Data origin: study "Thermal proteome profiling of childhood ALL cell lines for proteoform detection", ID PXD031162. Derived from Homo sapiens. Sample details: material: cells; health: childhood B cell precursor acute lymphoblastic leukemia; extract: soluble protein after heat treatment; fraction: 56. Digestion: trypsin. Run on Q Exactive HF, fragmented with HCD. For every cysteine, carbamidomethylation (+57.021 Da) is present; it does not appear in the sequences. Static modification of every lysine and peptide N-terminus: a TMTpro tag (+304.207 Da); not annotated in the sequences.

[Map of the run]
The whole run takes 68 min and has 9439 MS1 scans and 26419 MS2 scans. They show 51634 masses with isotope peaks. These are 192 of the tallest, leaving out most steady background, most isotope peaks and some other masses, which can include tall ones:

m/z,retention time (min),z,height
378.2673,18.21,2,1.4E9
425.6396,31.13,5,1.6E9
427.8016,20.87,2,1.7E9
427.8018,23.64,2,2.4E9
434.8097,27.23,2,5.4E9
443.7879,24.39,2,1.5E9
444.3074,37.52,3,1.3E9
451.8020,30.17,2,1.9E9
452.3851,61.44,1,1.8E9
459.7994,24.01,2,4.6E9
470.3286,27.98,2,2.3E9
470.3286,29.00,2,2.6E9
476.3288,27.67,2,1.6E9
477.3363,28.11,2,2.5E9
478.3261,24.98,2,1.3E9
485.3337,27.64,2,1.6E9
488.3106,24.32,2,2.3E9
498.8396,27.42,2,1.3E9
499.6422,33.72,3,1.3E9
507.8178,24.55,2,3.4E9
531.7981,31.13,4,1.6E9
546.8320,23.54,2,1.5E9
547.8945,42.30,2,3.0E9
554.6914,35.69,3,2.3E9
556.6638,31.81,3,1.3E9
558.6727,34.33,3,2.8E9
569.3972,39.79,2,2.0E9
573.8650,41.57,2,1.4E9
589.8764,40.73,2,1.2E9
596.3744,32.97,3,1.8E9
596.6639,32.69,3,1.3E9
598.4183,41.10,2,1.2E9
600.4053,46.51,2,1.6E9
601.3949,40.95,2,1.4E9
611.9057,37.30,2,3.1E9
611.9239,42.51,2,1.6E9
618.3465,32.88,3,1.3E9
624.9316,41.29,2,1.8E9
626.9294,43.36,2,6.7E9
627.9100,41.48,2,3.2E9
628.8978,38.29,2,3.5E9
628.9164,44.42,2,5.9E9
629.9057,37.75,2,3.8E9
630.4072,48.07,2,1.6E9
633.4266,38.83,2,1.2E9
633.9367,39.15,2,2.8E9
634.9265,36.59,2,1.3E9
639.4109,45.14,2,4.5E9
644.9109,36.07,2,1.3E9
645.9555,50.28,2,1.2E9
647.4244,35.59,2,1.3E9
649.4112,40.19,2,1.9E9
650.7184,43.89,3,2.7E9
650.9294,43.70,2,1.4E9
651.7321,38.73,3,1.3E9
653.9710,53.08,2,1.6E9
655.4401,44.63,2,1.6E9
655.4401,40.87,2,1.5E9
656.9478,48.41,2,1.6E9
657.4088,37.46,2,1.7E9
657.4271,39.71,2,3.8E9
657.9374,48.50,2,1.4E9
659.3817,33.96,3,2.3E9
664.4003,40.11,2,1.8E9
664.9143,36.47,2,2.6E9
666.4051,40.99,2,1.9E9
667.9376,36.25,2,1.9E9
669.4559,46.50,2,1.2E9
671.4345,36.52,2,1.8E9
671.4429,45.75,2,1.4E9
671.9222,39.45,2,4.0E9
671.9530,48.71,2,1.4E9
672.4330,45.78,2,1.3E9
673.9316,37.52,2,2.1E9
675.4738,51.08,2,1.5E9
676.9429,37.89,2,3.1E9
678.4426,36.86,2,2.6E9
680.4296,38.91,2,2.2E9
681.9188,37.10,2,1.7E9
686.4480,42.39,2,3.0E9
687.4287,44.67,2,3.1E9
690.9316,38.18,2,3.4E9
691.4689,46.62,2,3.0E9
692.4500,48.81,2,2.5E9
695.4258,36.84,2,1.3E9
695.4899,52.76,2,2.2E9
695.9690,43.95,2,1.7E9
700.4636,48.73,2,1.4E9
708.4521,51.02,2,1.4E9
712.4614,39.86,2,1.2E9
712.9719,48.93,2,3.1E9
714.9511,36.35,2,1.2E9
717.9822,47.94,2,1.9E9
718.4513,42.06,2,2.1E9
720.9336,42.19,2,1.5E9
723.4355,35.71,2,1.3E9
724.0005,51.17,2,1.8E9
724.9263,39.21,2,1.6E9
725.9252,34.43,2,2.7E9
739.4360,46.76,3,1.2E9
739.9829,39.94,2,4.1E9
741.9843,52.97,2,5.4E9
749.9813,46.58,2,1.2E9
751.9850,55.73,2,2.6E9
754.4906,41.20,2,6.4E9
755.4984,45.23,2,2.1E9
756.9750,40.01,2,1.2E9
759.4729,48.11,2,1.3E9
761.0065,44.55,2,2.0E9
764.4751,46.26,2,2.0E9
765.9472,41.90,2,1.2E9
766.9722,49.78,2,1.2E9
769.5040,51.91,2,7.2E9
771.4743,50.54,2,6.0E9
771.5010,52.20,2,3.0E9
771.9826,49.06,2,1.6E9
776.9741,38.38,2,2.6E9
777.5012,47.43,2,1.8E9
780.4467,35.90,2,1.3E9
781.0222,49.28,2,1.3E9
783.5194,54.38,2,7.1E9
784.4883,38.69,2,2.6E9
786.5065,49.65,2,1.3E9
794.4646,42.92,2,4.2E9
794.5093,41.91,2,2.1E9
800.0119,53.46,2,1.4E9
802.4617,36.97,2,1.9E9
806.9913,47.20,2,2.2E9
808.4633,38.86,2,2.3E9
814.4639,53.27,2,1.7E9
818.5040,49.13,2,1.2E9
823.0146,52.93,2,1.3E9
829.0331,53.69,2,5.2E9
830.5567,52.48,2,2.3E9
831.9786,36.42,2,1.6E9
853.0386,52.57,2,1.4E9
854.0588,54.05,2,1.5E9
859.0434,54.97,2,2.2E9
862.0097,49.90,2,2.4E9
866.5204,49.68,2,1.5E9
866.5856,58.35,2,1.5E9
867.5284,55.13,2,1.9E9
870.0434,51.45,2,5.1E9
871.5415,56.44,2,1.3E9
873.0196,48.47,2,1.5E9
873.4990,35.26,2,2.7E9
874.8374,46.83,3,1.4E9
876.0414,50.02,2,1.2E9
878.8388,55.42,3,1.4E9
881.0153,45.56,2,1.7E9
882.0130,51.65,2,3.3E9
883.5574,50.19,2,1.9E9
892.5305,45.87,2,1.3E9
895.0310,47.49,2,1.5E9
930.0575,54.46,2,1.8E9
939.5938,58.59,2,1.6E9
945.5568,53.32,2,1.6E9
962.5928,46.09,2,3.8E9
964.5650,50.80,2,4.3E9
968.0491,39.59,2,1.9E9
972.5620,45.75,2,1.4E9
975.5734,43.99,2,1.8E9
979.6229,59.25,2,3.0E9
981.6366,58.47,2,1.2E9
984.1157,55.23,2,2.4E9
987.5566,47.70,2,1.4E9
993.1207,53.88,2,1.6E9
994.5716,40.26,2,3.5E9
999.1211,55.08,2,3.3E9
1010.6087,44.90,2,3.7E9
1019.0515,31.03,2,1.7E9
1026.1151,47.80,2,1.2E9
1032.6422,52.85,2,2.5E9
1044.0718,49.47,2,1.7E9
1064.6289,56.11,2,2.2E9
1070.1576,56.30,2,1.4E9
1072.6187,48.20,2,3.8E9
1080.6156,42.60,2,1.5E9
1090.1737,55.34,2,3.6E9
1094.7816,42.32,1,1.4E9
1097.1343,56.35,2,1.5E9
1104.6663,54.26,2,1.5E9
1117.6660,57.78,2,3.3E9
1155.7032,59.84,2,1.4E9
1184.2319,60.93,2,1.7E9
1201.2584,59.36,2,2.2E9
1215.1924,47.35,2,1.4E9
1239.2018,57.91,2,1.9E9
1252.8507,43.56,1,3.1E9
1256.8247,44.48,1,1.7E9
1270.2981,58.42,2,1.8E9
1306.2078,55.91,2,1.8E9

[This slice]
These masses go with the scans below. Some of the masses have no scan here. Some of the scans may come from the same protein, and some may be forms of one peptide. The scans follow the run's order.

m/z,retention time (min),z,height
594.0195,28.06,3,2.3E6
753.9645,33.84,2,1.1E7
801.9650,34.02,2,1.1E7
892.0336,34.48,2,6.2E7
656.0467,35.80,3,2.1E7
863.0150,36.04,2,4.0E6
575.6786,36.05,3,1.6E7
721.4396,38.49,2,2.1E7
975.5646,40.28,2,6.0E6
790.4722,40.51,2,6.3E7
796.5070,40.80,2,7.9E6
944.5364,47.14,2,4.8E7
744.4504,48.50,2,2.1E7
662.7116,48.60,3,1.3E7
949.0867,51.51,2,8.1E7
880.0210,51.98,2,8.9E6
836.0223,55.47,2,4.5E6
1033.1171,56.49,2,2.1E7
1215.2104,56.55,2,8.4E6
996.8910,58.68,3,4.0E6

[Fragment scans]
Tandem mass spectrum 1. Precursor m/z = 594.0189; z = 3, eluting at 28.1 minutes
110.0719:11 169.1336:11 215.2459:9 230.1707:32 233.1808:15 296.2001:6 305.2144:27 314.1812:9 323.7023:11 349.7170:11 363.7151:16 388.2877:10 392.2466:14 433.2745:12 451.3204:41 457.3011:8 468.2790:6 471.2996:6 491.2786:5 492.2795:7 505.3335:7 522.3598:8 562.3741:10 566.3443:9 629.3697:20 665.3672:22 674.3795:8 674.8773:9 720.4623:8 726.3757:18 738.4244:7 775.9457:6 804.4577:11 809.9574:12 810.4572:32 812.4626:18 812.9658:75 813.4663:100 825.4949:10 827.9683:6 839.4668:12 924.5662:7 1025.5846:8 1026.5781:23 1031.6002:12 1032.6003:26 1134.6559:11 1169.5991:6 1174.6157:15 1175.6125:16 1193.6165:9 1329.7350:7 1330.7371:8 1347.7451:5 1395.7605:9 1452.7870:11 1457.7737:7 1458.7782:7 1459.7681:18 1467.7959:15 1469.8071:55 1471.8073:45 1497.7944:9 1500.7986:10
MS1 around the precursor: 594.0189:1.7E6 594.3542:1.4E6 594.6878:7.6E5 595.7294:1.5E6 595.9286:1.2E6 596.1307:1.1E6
Assignments: y1+ = 451.3204 | y2+ = 566.3443 | y3+ = 726.3757 | y4+ = 839.4668 | y7+ = 1134.6559 | y9++ = 674.3795 | b1+ = 433.2745 | b3++ = 323.7023 | b6++ = 471.2996 | b9+ = 1329.7350 | b9++ = 665.3672 | y9-NH3+ = 1330.7371 | b3-NH3+ = 629.3697 | b4-NH3++ = 363.7151 | b5-NH3+ = 825.4949 | b6-NH3+ = 924.5662 | internal PVV = 296.2001 | whole tag = 305.2144 | y9++ isotope = 674.8773
Top hit: QGRPVVICDK (prob. 99%)
Protein: Glutamine--fructose-6-phosphate aminotransferase [isomerizing] 1 (GFPT1, Q06210)

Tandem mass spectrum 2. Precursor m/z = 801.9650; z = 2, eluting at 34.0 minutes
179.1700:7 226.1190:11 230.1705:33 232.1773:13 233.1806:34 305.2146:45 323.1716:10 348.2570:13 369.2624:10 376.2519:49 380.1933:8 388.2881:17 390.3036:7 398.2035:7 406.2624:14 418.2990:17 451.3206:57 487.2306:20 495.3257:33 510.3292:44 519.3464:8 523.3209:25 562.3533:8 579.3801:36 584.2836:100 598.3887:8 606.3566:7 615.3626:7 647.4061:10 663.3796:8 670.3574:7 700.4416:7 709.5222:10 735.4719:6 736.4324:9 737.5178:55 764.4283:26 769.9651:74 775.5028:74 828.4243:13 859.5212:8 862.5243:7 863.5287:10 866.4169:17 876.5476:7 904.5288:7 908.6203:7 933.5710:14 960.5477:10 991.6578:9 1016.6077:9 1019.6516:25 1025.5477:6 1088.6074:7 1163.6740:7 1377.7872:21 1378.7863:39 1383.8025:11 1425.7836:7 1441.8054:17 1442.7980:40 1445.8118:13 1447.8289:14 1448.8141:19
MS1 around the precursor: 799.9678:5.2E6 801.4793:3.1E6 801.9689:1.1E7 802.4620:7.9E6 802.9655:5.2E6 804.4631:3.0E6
Assignments: y1+ = 451.3206 | y2+ = 579.3801 | y4+ = 775.5028 | y5+ = 876.5476 | y6+ = 933.5710 | b1+ = 376.2519 | b2+ = 523.3209 | b3+ = 670.3574 | b5+ = 828.4243 | y2-NH3+ = 562.3533 | y5-NH3+ = 859.5212 | y7-CH4SO+ = 1016.6077 | y8-CH4SO+ = 1163.6740 | b3-CH4SO+ = 606.3566 | b4-CH4SO+ = 663.3796 | b5-CH4SO+ = 764.4283 | b7-CH4SO+ = 960.5477 | b8-CH4SO+ = 1088.6074 | a1+ = 348.2570 | a2+ = 495.3257 | precursor-CH4SO++ = 769.9651 | whole tag = 305.2146
Top hit: AFM[Oxidation]GTPVQK (prob. 99%)
Protein: Proliferation marker protein Ki-67 (MKI67, P46013)

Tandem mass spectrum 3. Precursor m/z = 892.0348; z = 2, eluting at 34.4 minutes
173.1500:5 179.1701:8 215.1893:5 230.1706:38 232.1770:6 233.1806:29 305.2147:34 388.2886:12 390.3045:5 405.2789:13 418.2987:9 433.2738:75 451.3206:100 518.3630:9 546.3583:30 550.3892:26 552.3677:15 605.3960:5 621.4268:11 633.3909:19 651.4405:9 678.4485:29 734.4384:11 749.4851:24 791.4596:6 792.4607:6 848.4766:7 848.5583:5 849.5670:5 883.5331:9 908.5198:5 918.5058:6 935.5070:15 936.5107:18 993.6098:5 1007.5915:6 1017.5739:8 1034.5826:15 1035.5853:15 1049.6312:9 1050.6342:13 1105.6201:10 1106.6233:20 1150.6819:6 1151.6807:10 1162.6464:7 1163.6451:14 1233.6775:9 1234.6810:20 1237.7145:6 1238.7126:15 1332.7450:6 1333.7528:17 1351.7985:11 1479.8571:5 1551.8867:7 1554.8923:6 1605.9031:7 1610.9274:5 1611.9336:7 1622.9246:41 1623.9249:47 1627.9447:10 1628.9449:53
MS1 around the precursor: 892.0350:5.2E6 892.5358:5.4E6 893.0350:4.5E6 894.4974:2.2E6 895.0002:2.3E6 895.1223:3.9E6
Assignments: y1+ = 451.3206 | y2+ = 550.3892 | y3+ = 621.4268 | y4+ = 678.4485 | y5+ = 749.4851 | y6+ = 848.5583 | y9+ = 1049.6312 | y10+ = 1150.6819 | y11+ = 1237.7145 | b1+ = 433.2738 | b2+ = 546.3583 | b3+ = 633.3909 | b4+ = 734.4384 | b5+ = 791.4596 | b6+ = 848.4766 | b7+ = 935.5070 | b8+ = 1034.5826 | b9+ = 1105.6201 | b10+ = 1162.6464 | b11+ = 1233.6775 | b12+ = 1332.7450 | a1+ = 405.2789 | a2+ = 518.3630 | a3+ = 605.3960 | whole tag = 305.2147 | b5+ isotope = 792.4607 | y6+ isotope = 849.5670 | b8+ isotope = 1035.5853
Top hit: QLSTGGSVAGAVK (prob. 99%)
Protein: Histone deacetylase 2 (HDAC2, Q92769)

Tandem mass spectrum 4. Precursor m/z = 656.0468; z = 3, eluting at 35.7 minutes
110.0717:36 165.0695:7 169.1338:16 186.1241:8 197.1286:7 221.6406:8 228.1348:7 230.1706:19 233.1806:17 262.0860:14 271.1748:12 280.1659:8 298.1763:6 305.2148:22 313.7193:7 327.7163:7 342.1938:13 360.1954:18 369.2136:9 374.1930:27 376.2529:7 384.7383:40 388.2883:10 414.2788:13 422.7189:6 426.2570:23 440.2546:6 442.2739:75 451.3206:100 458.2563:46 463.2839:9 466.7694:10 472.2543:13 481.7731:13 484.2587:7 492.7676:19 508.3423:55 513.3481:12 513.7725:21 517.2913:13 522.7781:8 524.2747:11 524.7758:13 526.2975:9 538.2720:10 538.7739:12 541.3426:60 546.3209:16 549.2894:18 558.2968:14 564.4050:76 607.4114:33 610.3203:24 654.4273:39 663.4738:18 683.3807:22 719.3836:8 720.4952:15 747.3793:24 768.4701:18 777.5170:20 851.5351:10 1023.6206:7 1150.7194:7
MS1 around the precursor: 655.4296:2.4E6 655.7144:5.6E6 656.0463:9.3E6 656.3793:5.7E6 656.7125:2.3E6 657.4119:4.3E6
Assignments: y1+ = 451.3206 | y2+ = 508.3423 | y3+ = 607.4114 | y4+ = 720.4952 | y5+ = 851.5351 | y7+ = 1023.6206 | b1+ = 376.2529 | b2+ = 463.2839 | b3+ = 610.3203 | b4+ = 747.3793 | b4++ = 374.1930 | b5++ = 422.7189 | b6++ = 472.2543 | b7++ = 522.7781 | b8++ = 558.2968 | b3-CH4SO+ = 546.3209 | b4-CH4SO+ = 683.3807 | b7-H2O++ = 513.7725 | b8-H2O++ = 549.2894 | a4+ = 719.3836 | internal PVT-H2O = 280.1659 | internal PVT = 298.1763 | internal PVTA = 369.2136 | imm(H) = 110.0717 | whole tag = 305.2148
Top hit: ASM[Oxidation]HPVTAMLVGK (prob. 90%)
Protein: Leukotriene A-4 hydrolase (LTA4H, P09960)

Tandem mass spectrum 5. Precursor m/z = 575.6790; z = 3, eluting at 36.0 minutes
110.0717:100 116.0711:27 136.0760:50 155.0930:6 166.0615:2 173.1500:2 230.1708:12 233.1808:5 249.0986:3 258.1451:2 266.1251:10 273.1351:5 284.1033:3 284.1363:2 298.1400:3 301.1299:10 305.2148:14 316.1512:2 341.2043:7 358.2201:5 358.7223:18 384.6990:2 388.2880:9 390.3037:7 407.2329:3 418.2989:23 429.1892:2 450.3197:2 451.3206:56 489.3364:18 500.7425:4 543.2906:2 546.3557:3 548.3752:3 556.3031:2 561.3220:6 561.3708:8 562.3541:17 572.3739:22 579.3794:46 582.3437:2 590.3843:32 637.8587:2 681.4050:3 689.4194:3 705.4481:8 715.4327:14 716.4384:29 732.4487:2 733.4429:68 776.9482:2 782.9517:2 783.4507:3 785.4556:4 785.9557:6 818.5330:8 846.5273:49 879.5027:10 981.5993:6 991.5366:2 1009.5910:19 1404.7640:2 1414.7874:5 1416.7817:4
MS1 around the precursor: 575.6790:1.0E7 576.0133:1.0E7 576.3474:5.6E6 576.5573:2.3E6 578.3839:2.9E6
Assignments: y1+ = 451.3206 | y2+ = 579.3794 | y3+ = 716.4384 | y3++ = 358.7223 | y4+ = 879.5027 | b1+ = 418.2989 | b2+ = 489.3364 | b3+ = 590.3843 | b4+ = 733.4429 | b5+ = 846.5273 | b6+ = 1009.5910 | b8++ = 637.8587 | y2-H2O+ = 561.3708 | y2-NH3+ = 562.3541 | b3-H2O+ = 572.3739 | b4-H2O+ = 715.4327 | a1+ = 390.3037 | a4+ = 705.4481 | a5+ = 818.5330 | a6+ = 981.5993 | internal HQ = 266.1251 | internal YH-CO = 273.1351 | internal ATE[Methyl]-H2O = 298.1400 | internal YH = 301.1299 | internal ATE[Methyl] = 316.1512 | internal YHQ = 429.1892 | imm(H) = 110.0717 | imm(Y) = 136.0760 | whole tag = 305.2148
Top hit: LATE[Methyl]LYHQK (prob. 90%)
Protein: Glutamine--fructose-6-phosphate aminotransferase [isomerizing] 1 (GFPT1, Q06210)

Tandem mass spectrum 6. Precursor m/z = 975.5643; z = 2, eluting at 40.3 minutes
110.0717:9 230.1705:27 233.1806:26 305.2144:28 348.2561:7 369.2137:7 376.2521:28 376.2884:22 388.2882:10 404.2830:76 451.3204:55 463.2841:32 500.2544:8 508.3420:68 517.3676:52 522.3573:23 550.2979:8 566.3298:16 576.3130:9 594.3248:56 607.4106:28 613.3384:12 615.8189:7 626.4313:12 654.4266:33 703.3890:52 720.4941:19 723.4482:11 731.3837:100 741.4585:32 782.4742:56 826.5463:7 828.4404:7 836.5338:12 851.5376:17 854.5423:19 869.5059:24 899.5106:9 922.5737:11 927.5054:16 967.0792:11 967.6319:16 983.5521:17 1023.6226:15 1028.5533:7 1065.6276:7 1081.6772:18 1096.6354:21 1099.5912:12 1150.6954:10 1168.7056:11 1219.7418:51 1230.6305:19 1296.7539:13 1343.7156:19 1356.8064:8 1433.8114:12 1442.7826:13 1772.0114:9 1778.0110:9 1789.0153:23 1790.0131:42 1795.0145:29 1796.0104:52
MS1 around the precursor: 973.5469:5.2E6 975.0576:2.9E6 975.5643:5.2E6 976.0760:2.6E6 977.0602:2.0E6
Compared with scan 4, this peptide measures about 16.00 Da lighter. Recurring here: that scan's b1+, b2+, y1+, y2+, y3+, y4+, y5+ and y7+. Shifted by that mass, divided by the ion's charge: that scan's b3+ to 594.3248, b4+ to 731.3837, b8++ to 550.2979.
Assignments: y1+ = 451.3204 | y2+ = 508.3420 | y3+ = 607.4106 | y4+ = 720.4941 | y5+ = 851.5376 | y6+ = 922.5737 | y7+ = 1023.6226 | y9+ = 1219.7418 | y10+ = 1356.8064 | b1+ = 376.2521 | b2+ = 463.2841 | b3+ = 594.3248 | b4+ = 731.3837 | b5+ = 828.4404 | b6+ = 927.5054 | b7+ = 1028.5533 | b8+ = 1099.5912 | b8++ = 550.2979 | b9+ = 1230.6305 | b9++ = 615.8189 | b10+ = 1343.7156 | b11+ = 1442.7826 | b3-H2O+ = 576.3130 | a1+ = 348.2561 | a3+ = 566.3298 | a4+ = 703.3890 | a6+ = 899.5106 | internal PVTA = 369.2137 | internal PVTAM = 500.2544 | internal PVTAML = 613.3384 | imm(H) = 110.0717 | whole tag = 305.2144
Top hit: ASMHPVTAMLVGK (prob. 99%)
Protein: Leukotriene A-4 hydrolase (LTA4H, P09960)
Probably co-isolated: VIHSILNSPYAK, 2+, precursor 975.59. Ions: b2+ = 517.3676 | y2+ = 522.3573 | b3+ = 654.4266 | b4+ = 741.4585 | y4+ = 782.4742 | b5+ = 854.5423 | y5+ = 869.5059 | b6+ = 967.6319 | y6+ = 983.5521 | b7+ = 1081.6772 | y7+ = 1096.6354 | b8+ = 1168.7056 | y9+ = 1296.7539 | y10+ = 1433.8114

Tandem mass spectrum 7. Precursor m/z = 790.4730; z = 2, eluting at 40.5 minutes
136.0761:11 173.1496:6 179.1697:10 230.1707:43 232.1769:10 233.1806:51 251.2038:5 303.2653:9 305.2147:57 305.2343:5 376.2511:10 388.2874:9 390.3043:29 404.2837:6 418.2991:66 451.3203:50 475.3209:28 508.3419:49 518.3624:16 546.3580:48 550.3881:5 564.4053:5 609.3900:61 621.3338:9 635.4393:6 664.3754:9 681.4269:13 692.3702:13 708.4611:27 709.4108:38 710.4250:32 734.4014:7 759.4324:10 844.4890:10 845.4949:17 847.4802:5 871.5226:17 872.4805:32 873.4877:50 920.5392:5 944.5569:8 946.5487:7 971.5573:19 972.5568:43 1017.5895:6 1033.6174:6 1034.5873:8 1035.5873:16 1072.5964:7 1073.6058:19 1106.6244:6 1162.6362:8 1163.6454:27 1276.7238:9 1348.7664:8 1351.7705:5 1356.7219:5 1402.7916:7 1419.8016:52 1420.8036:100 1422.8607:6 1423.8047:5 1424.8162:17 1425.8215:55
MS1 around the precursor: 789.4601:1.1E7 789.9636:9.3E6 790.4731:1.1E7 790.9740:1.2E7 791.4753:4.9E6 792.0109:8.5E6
Assignments: y1+ = 451.3203 | y2+ = 508.3419 | y3+ = 609.3900 | y4+ = 708.4611 | y5+ = 871.5226 | y6+ = 1034.5873 | y8+ = 1162.6362 | b1+ = 418.2991 | b2+ = 475.3209 | b3+ = 546.3580 | b5+ = 872.4805 | b6+ = 971.5573 | b7+ = 1072.5964 | a1+ = 390.3043 | a3+ = 518.3624 | a5+ = 844.4890 | imm(Y) = 136.0761 | whole tag = 305.2147
Top hit: LGAYYVTGK (prob. 99%)
Protein: Cytochrome c oxidase assembly factor 7 (COA7, Q96BR5)

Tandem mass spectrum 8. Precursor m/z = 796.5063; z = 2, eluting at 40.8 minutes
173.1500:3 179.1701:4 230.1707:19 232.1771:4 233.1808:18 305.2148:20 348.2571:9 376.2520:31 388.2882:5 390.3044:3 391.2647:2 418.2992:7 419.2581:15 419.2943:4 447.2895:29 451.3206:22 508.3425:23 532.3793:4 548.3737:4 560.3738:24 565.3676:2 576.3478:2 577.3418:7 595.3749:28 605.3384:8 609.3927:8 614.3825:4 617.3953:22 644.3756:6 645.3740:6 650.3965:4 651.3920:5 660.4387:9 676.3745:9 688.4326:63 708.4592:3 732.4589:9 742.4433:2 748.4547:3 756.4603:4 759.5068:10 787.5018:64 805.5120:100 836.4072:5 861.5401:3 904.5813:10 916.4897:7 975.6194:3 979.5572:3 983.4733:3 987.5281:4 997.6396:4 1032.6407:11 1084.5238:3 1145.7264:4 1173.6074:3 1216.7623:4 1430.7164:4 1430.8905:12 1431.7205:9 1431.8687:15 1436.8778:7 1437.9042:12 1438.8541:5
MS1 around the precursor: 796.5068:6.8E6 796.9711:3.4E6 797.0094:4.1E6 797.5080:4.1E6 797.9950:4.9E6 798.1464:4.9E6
Assignments: y1+ = 451.3206 | y2+ = 508.3425 | y3+ = 595.3749 | y4+ = 708.4592 | y5+ = 805.5120 | y6+ = 904.5813 | y7+ = 975.6194 | y8+ = 1032.6407 | y9+ = 1145.7264 | y10+ = 1216.7623 | b1+ = 376.2520 | b2+ = 447.2895 | b3+ = 560.3738 | b4+ = 617.3953 | b5+ = 688.4326 | b6+ = 787.5018 | b8+ = 997.6396 | a1+ = 348.2571 | a2+ = 419.2943 | a3+ = 532.3793 | a5+ = 660.4387 | a6+ = 759.5068 | whole tag = 305.2148
Top hit: AALGAVPISGK (prob. 99%)
Protein: Tyrosine-protein kinase ABL2 (ABL2, P42684)
Probably co-isolated: NWACFTGK, 2+, precursor 796.43. Ions: b2+ = 605.3384 | y3+ = 609.3927 | b3+ = 676.3745 | y4+ = 756.4603 | b4+ = 836.4072 | y5+ = 916.4897 | b5+ = 983.4733 | y6+ = 987.5281 | b6+ = 1084.5238 | y7+ = 1173.6074

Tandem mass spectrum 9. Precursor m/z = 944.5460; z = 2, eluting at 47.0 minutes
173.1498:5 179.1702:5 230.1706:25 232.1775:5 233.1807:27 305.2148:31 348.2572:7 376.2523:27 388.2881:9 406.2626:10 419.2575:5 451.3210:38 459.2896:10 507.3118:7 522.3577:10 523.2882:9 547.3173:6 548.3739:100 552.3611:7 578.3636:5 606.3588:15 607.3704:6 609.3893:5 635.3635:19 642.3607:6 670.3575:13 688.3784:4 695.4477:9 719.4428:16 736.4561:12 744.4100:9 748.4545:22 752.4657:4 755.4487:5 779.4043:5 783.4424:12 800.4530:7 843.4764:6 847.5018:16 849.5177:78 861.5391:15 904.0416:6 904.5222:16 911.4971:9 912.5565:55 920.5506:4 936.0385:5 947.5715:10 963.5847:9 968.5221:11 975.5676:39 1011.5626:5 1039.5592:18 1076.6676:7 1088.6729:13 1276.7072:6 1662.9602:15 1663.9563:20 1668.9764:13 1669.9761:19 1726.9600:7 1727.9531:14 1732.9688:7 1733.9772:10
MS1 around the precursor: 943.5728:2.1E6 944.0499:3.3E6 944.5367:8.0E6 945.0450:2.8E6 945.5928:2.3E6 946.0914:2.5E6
Assignments: y1+ = 451.3210 | y2+ = 548.3739 | y3+ = 695.4477 | y4+ = 752.4657 | y5+ = 849.5177 | y6+ = 920.5506 | b1+ = 376.2523 | b2+ = 523.2882 | b3+ = 670.3575 | b4+ = 783.4424 | b5+ = 911.4971 | b6+ = 968.5221 | b7+ = 1039.5592 | b2-CH4SO+ = 459.2896 | b3-CH4SO+ = 606.3588 | b4-CH4SO+ = 719.4428 | b5-CH4SO+ = 847.5018 | b6-CH4SO+ = 904.5222 | b10-CH4SO+ = 1276.7072 | a1+ = 348.2572 | a3+ = 642.3607 | a4+ = 755.4487 | a7+ = 1011.5626 | whole tag = 305.2148
Top hit: AM[Oxidation]FLQGAPGFPK (prob. 90%)
Protein: Cytochrome c oxidase assembly factor 7 (COA7, Q96BR5)

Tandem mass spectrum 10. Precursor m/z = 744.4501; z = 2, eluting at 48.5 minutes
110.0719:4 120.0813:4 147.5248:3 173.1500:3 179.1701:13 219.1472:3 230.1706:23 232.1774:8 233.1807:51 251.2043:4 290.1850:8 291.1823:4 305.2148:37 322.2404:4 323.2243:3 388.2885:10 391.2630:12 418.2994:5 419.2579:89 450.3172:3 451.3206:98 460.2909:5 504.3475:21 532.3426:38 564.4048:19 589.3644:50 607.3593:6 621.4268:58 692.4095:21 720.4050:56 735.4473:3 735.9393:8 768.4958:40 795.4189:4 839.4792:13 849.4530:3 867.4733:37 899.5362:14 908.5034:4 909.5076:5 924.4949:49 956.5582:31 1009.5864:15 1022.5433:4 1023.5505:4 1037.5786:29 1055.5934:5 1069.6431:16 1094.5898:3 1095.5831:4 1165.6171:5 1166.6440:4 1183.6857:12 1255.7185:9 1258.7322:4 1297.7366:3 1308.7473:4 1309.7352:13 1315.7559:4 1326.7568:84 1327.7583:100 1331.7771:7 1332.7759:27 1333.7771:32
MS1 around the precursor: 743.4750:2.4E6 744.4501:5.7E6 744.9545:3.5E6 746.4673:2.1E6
Assignments: y1+ = 451.3206 | y2+ = 564.4048 | y3+ = 621.4268 | y4+ = 768.4958 | y5+ = 899.5362 | y6+ = 956.5582 | y7+ = 1069.6431 | b1+ = 419.2579 | b2+ = 532.3426 | b3+ = 589.3644 | b4+ = 720.4050 | b5+ = 867.4733 | b6+ = 924.4949 | b7+ = 1037.5786 | a1+ = 391.2630 | a2+ = 504.3475 | a4+ = 692.4095 | a5+ = 839.4792 | a7+ = 1009.5864 | precursor-H2O++ = 735.4473 | precursor-NH3++ = 735.9393 | imm(F) = 120.0813 | whole tag = 305.2148
Top hit: NLGMFGIK (prob. 99%)
Protein: Dihydrolipoyllysine-residue acetyltransferase component of pyruvate dehydrogenase complex, mitochondrial (DLAT, P10515)

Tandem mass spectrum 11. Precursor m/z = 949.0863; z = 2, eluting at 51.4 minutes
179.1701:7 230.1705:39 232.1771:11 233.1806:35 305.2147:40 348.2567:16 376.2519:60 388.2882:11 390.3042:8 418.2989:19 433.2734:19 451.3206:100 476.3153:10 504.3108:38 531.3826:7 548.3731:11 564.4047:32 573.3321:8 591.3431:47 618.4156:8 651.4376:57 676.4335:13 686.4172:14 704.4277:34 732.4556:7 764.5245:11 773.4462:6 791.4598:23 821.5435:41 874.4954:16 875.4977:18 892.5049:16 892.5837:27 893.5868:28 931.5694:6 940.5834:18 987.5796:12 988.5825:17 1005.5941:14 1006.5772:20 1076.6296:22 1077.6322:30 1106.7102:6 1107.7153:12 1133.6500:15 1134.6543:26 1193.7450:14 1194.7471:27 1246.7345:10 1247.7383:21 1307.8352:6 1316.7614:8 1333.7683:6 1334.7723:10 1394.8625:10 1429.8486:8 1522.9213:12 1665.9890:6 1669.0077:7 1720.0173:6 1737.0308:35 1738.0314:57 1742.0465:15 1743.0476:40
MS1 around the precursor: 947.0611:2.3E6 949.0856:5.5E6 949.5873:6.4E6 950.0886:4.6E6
Assignments: y1+ = 451.3206 | y2+ = 564.4047 | y3+ = 651.4376 | y4+ = 764.5245 | y5+ = 821.5435 | y6+ = 892.5837 | y8+ = 1106.7102 | y9+ = 1193.7450 | b1+ = 376.2519 | b2+ = 433.2734 | b3+ = 504.3108 | b4+ = 591.3431 | b5+ = 704.4277 | b6+ = 791.4598 | b7+ = 892.5049 | b8+ = 1005.5941 | b9+ = 1076.6296 | b10+ = 1133.6500 | b11+ = 1246.7345 | b12+ = 1333.7683 | b4-H2O+ = 573.3321 | b5-H2O+ = 686.4172 | b6-H2O+ = 773.4462 | b7-H2O+ = 874.4954 | b8-H2O+ = 987.5796 | a1+ = 348.2567 | a3+ = 476.3153 | a5+ = 676.4335 | whole tag = 305.2147 | b7-H2O+ isotope = 875.4977 | y6+ isotope = 893.5868
Top hit: AGASISTLAGLSLK (prob. 99%)
Protein: Dynactin subunit 4 (DCTN4, Q9UJW0)

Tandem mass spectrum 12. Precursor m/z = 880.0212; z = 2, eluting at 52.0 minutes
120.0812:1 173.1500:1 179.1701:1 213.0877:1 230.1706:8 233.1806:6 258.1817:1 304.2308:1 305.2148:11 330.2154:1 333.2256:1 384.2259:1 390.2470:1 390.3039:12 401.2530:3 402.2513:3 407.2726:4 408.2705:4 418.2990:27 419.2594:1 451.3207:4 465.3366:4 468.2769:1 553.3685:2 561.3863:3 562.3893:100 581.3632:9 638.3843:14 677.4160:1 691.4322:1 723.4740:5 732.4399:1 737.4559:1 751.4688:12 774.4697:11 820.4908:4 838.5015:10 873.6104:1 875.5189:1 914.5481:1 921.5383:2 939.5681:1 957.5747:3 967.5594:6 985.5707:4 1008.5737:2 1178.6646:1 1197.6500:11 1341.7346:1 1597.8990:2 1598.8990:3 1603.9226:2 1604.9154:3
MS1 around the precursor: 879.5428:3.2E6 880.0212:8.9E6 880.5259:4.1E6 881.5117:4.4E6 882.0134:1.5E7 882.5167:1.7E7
Assignments: none made
Top hit: none found

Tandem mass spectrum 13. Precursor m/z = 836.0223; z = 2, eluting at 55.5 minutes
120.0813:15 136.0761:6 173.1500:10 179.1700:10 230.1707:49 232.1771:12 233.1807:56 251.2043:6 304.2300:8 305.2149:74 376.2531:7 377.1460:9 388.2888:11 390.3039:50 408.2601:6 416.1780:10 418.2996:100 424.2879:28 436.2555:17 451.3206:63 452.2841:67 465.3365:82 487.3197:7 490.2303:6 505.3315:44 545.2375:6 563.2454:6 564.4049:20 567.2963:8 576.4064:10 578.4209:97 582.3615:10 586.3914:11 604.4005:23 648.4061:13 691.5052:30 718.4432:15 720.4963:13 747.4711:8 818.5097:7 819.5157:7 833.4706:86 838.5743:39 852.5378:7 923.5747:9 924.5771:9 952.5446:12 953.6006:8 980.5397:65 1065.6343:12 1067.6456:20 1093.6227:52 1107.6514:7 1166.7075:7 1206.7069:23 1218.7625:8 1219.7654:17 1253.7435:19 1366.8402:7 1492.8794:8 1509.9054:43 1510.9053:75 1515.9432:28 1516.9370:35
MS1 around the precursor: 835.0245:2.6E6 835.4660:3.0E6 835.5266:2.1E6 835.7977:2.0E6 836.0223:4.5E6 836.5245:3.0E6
Assignments: none made
Top hit: unidentified

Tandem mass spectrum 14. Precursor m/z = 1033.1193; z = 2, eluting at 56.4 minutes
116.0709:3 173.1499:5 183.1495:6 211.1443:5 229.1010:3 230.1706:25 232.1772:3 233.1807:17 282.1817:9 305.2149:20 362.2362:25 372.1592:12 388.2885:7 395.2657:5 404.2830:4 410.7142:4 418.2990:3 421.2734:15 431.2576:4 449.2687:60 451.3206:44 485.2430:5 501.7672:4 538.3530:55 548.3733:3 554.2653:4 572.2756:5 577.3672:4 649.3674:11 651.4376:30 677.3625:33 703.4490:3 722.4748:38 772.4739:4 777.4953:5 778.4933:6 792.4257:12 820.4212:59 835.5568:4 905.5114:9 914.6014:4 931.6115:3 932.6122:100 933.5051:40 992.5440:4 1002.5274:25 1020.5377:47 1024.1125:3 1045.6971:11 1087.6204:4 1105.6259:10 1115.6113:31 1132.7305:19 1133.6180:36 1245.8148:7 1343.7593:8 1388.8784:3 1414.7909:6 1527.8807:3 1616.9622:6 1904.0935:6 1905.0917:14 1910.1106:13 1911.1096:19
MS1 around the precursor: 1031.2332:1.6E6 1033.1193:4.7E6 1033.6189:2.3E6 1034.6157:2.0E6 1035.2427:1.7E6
Assignments: y1+ = 451.3206 | y2+ = 538.3530 | y3+ = 651.4376 | y4+ = 722.4748 | y5+ = 835.5568 | y6+ = 932.6122 | y7+ = 1045.6971 | y8+ = 1132.7305 | y9+ = 1245.8148 | y10+ = 1388.8784 | y12+ = 1616.9622 | b1+ = 362.2362 | b2+ = 449.2687 | b4+ = 677.3625 | b5+ = 820.4212 | b6+ = 933.5051 | b7+ = 1020.5377 | b8+ = 1133.6180 | b10+ = 1343.7593 | b11+ = 1414.7909 | b12+ = 1527.8807 | y6-H2O+ = 914.6014 | b2-H2O+ = 431.2576 | b7-H2O+ = 1002.5274 | b8-H2O+ = 1115.6113 | a2+ = 421.2734 | a4+ = 649.3674 | a5+ = 792.4257 | a6+ = 905.5114 | a7+ = 992.5440 | a8+ = 1105.6259 | precursor-H2O++ = 1024.1125 | internal LP-CO = 183.1495 | internal LP = 211.1443 | internal PM = 229.1010 | internal PIA = 282.1817 | internal PME[Methyl] = 372.1592 | internal LPIA = 395.2657 | internal PME[Methyl]I = 485.2430 | internal PME[Methyl]IS = 572.2756 | whole tag = 305.2149
Top hit: GSPME[Methyl]ISLPIALSK (prob. 90%)
Protein: Leukotriene A-4 hydrolase (LTA4H, P09960)

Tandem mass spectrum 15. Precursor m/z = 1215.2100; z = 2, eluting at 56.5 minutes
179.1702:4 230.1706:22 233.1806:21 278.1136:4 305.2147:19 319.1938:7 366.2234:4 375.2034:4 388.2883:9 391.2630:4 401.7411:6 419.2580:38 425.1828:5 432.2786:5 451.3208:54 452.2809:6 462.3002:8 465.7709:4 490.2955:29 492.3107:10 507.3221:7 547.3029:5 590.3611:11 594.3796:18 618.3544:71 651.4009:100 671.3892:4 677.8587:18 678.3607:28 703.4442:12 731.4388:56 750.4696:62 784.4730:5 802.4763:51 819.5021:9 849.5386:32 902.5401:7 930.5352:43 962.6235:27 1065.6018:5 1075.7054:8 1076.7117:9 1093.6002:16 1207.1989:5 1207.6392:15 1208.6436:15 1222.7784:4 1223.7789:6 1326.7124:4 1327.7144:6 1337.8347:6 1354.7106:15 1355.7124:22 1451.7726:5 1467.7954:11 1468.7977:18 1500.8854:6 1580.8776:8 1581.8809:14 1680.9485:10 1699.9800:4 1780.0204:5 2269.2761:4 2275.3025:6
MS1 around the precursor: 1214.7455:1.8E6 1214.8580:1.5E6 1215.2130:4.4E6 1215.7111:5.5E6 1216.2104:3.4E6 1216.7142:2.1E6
Assignments: y1+ = 451.3208 | y2+ = 594.3796 | y3+ = 651.4009 | y4+ = 750.4696 | y5+ = 849.5386 | y6+ = 962.6235 | y7+ = 1075.7054 | y8+ = 1222.7784 | b1+ = 419.2580 | b2+ = 490.2955 | b3+ = 618.3544 | b4+ = 731.4388 | b5+ = 802.4763 | b6+ = 930.5352 | b7+ = 1093.6002 | b8+ = 1207.6392 | b9+ = 1354.7106 | b10+ = 1467.7954 | b11+ = 1580.8776 | b5-H2O+ = 784.4730 | a1+ = 391.2630 | a2+ = 462.3002 | a3+ = 590.3611 | a4+ = 703.4442 | a6+ = 902.5401 | a7+ = 1065.6018 | a9+ = 1326.7124 | internal YN = 278.1136 | internal NFI = 375.2034 | internal YNF = 425.1828 | whole tag = 305.2147 | y7+ isotope = 1076.7117 | b8+ isotope = 1208.6436 | a9+ isotope = 1327.7144 | b9+ isotope = 1355.7124 | b10+ isotope = 1468.7977 | b11+ isotope = 1581.8809
Top hit: NAQLAQYNFILVVGE[Methyl]K (prob. 90%)
Protein: Threonine--tRNA ligase 1, cytoplasmic (TARS1, P26639) (or a close relative)

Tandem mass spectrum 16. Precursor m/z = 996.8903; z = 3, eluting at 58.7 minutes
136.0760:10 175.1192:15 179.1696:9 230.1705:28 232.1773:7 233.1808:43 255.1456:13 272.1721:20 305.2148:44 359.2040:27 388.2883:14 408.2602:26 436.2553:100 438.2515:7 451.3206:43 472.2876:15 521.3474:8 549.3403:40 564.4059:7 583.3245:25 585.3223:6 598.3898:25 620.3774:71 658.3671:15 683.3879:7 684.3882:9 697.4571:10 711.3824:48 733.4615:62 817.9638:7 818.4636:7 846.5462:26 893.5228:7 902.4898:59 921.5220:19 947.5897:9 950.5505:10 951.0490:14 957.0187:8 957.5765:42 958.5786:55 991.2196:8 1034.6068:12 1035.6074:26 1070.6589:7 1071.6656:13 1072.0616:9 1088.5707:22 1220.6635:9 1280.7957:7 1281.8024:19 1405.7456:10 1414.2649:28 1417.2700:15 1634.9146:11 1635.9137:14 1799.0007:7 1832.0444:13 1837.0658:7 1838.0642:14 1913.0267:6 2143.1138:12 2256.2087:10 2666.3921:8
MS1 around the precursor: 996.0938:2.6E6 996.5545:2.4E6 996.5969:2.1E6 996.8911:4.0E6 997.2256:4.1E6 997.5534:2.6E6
Assignments: y1+ = 175.1192 | y2+ = 272.1721 | y3+ = 359.2040 | y4+ = 472.2876 | y5+ = 658.3671 | y7+ = 902.4898 | y8+ = 1088.5707 | y11+ = 1634.9146 | y11++ = 817.9638 | b1+ = 436.2553 | b2+ = 549.3403 | b3+ = 620.3774 | b4+ = 733.4615 | b5+ = 846.5462 | b6+ = 947.5897 | b12++ = 950.5505 | y2-NH3+ = 255.1456 | a1+ = 408.2602 | a2+ = 521.3474 | imm(Y) = 136.0760 | whole tag = 305.2148 | y11++ isotope = 818.4636 | b12++ isotope = 951.0490 | y11+ isotope = 1635.9137
Top hit: MIAILTENYGGKWPFWLSPR isolated at M+1 (prob. 70%); else MIAILTEN[Deamidated]YGGKWPFWLSPR (prob. 20%)
Protein: Threonine--tRNA ligase 1, cytoplasmic (TARS1, P26639)

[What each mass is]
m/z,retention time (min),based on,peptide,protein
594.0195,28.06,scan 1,QGRPVVICDK,GFPT1
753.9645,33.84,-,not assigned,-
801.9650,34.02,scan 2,AFM[Oxidation]GTPVQK,MKI67
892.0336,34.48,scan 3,QLSTGGSVAGAVK,HDAC2
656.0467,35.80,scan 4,ASM[Oxidation]HPVTAMLVGK,LTA4H
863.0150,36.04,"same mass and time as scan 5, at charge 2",LATE[Methyl]LYHQK,GFPT1
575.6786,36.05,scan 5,LATE[Methyl]LYHQK,GFPT1
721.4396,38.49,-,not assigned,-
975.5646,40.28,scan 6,ASMHPVTAMLVGK,LTA4H
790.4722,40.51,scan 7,LGAYYVTGK,COA7
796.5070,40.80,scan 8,AALGAVPISGK,ABL2
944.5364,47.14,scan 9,AM[Oxidation]FLQGAPGFPK,COA7
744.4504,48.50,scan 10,NLGMFGIK,DLAT
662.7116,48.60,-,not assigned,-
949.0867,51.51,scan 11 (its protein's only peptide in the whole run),AGASISTLAGLSLK,DCTN4 (rests on one peptide)
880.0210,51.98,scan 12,not assigned,-
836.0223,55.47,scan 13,not assigned,-
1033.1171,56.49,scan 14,GSPME[Methyl]ISLPIALSK,LTA4H
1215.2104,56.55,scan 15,NAQLAQYNFILVVGE[Methyl]K,TARS1 (or a close relative)
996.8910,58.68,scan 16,MIAILTENYGGKWPFWLSPR isolated at M+1 (uncertain),TARS1

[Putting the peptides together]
- Scans 1 and 5: 2 peptides of Glutamine--fructose-6-phosphate aminotransferase [isomerizing] 1 (GFPT1, Q06210). These scans cover residues 548-556 and 631-640 of its 699 residues.
- Scans 4, 6 and 14: 2 peptides of Leukotriene A-4 hydrolase (LTA4H, P09960). These scans cover residues 84-97 and 594-606 of its 611 residues.
- Scans 7 and 9: 2 peptides of Cytochrome c oxidase assembly factor 7 (COA7, Q96BR5). These scans cover residues 74-82 and 155-166 of its 231 residues.
- Scans 15 and 16: 2 peptides of Threonine--tRNA ligase 1, cytoplasmic (TARS1, P26639). These scans cover residues 600-619 and 664-679 of its 723 residues. 1 of the peptides could also come from a close relative.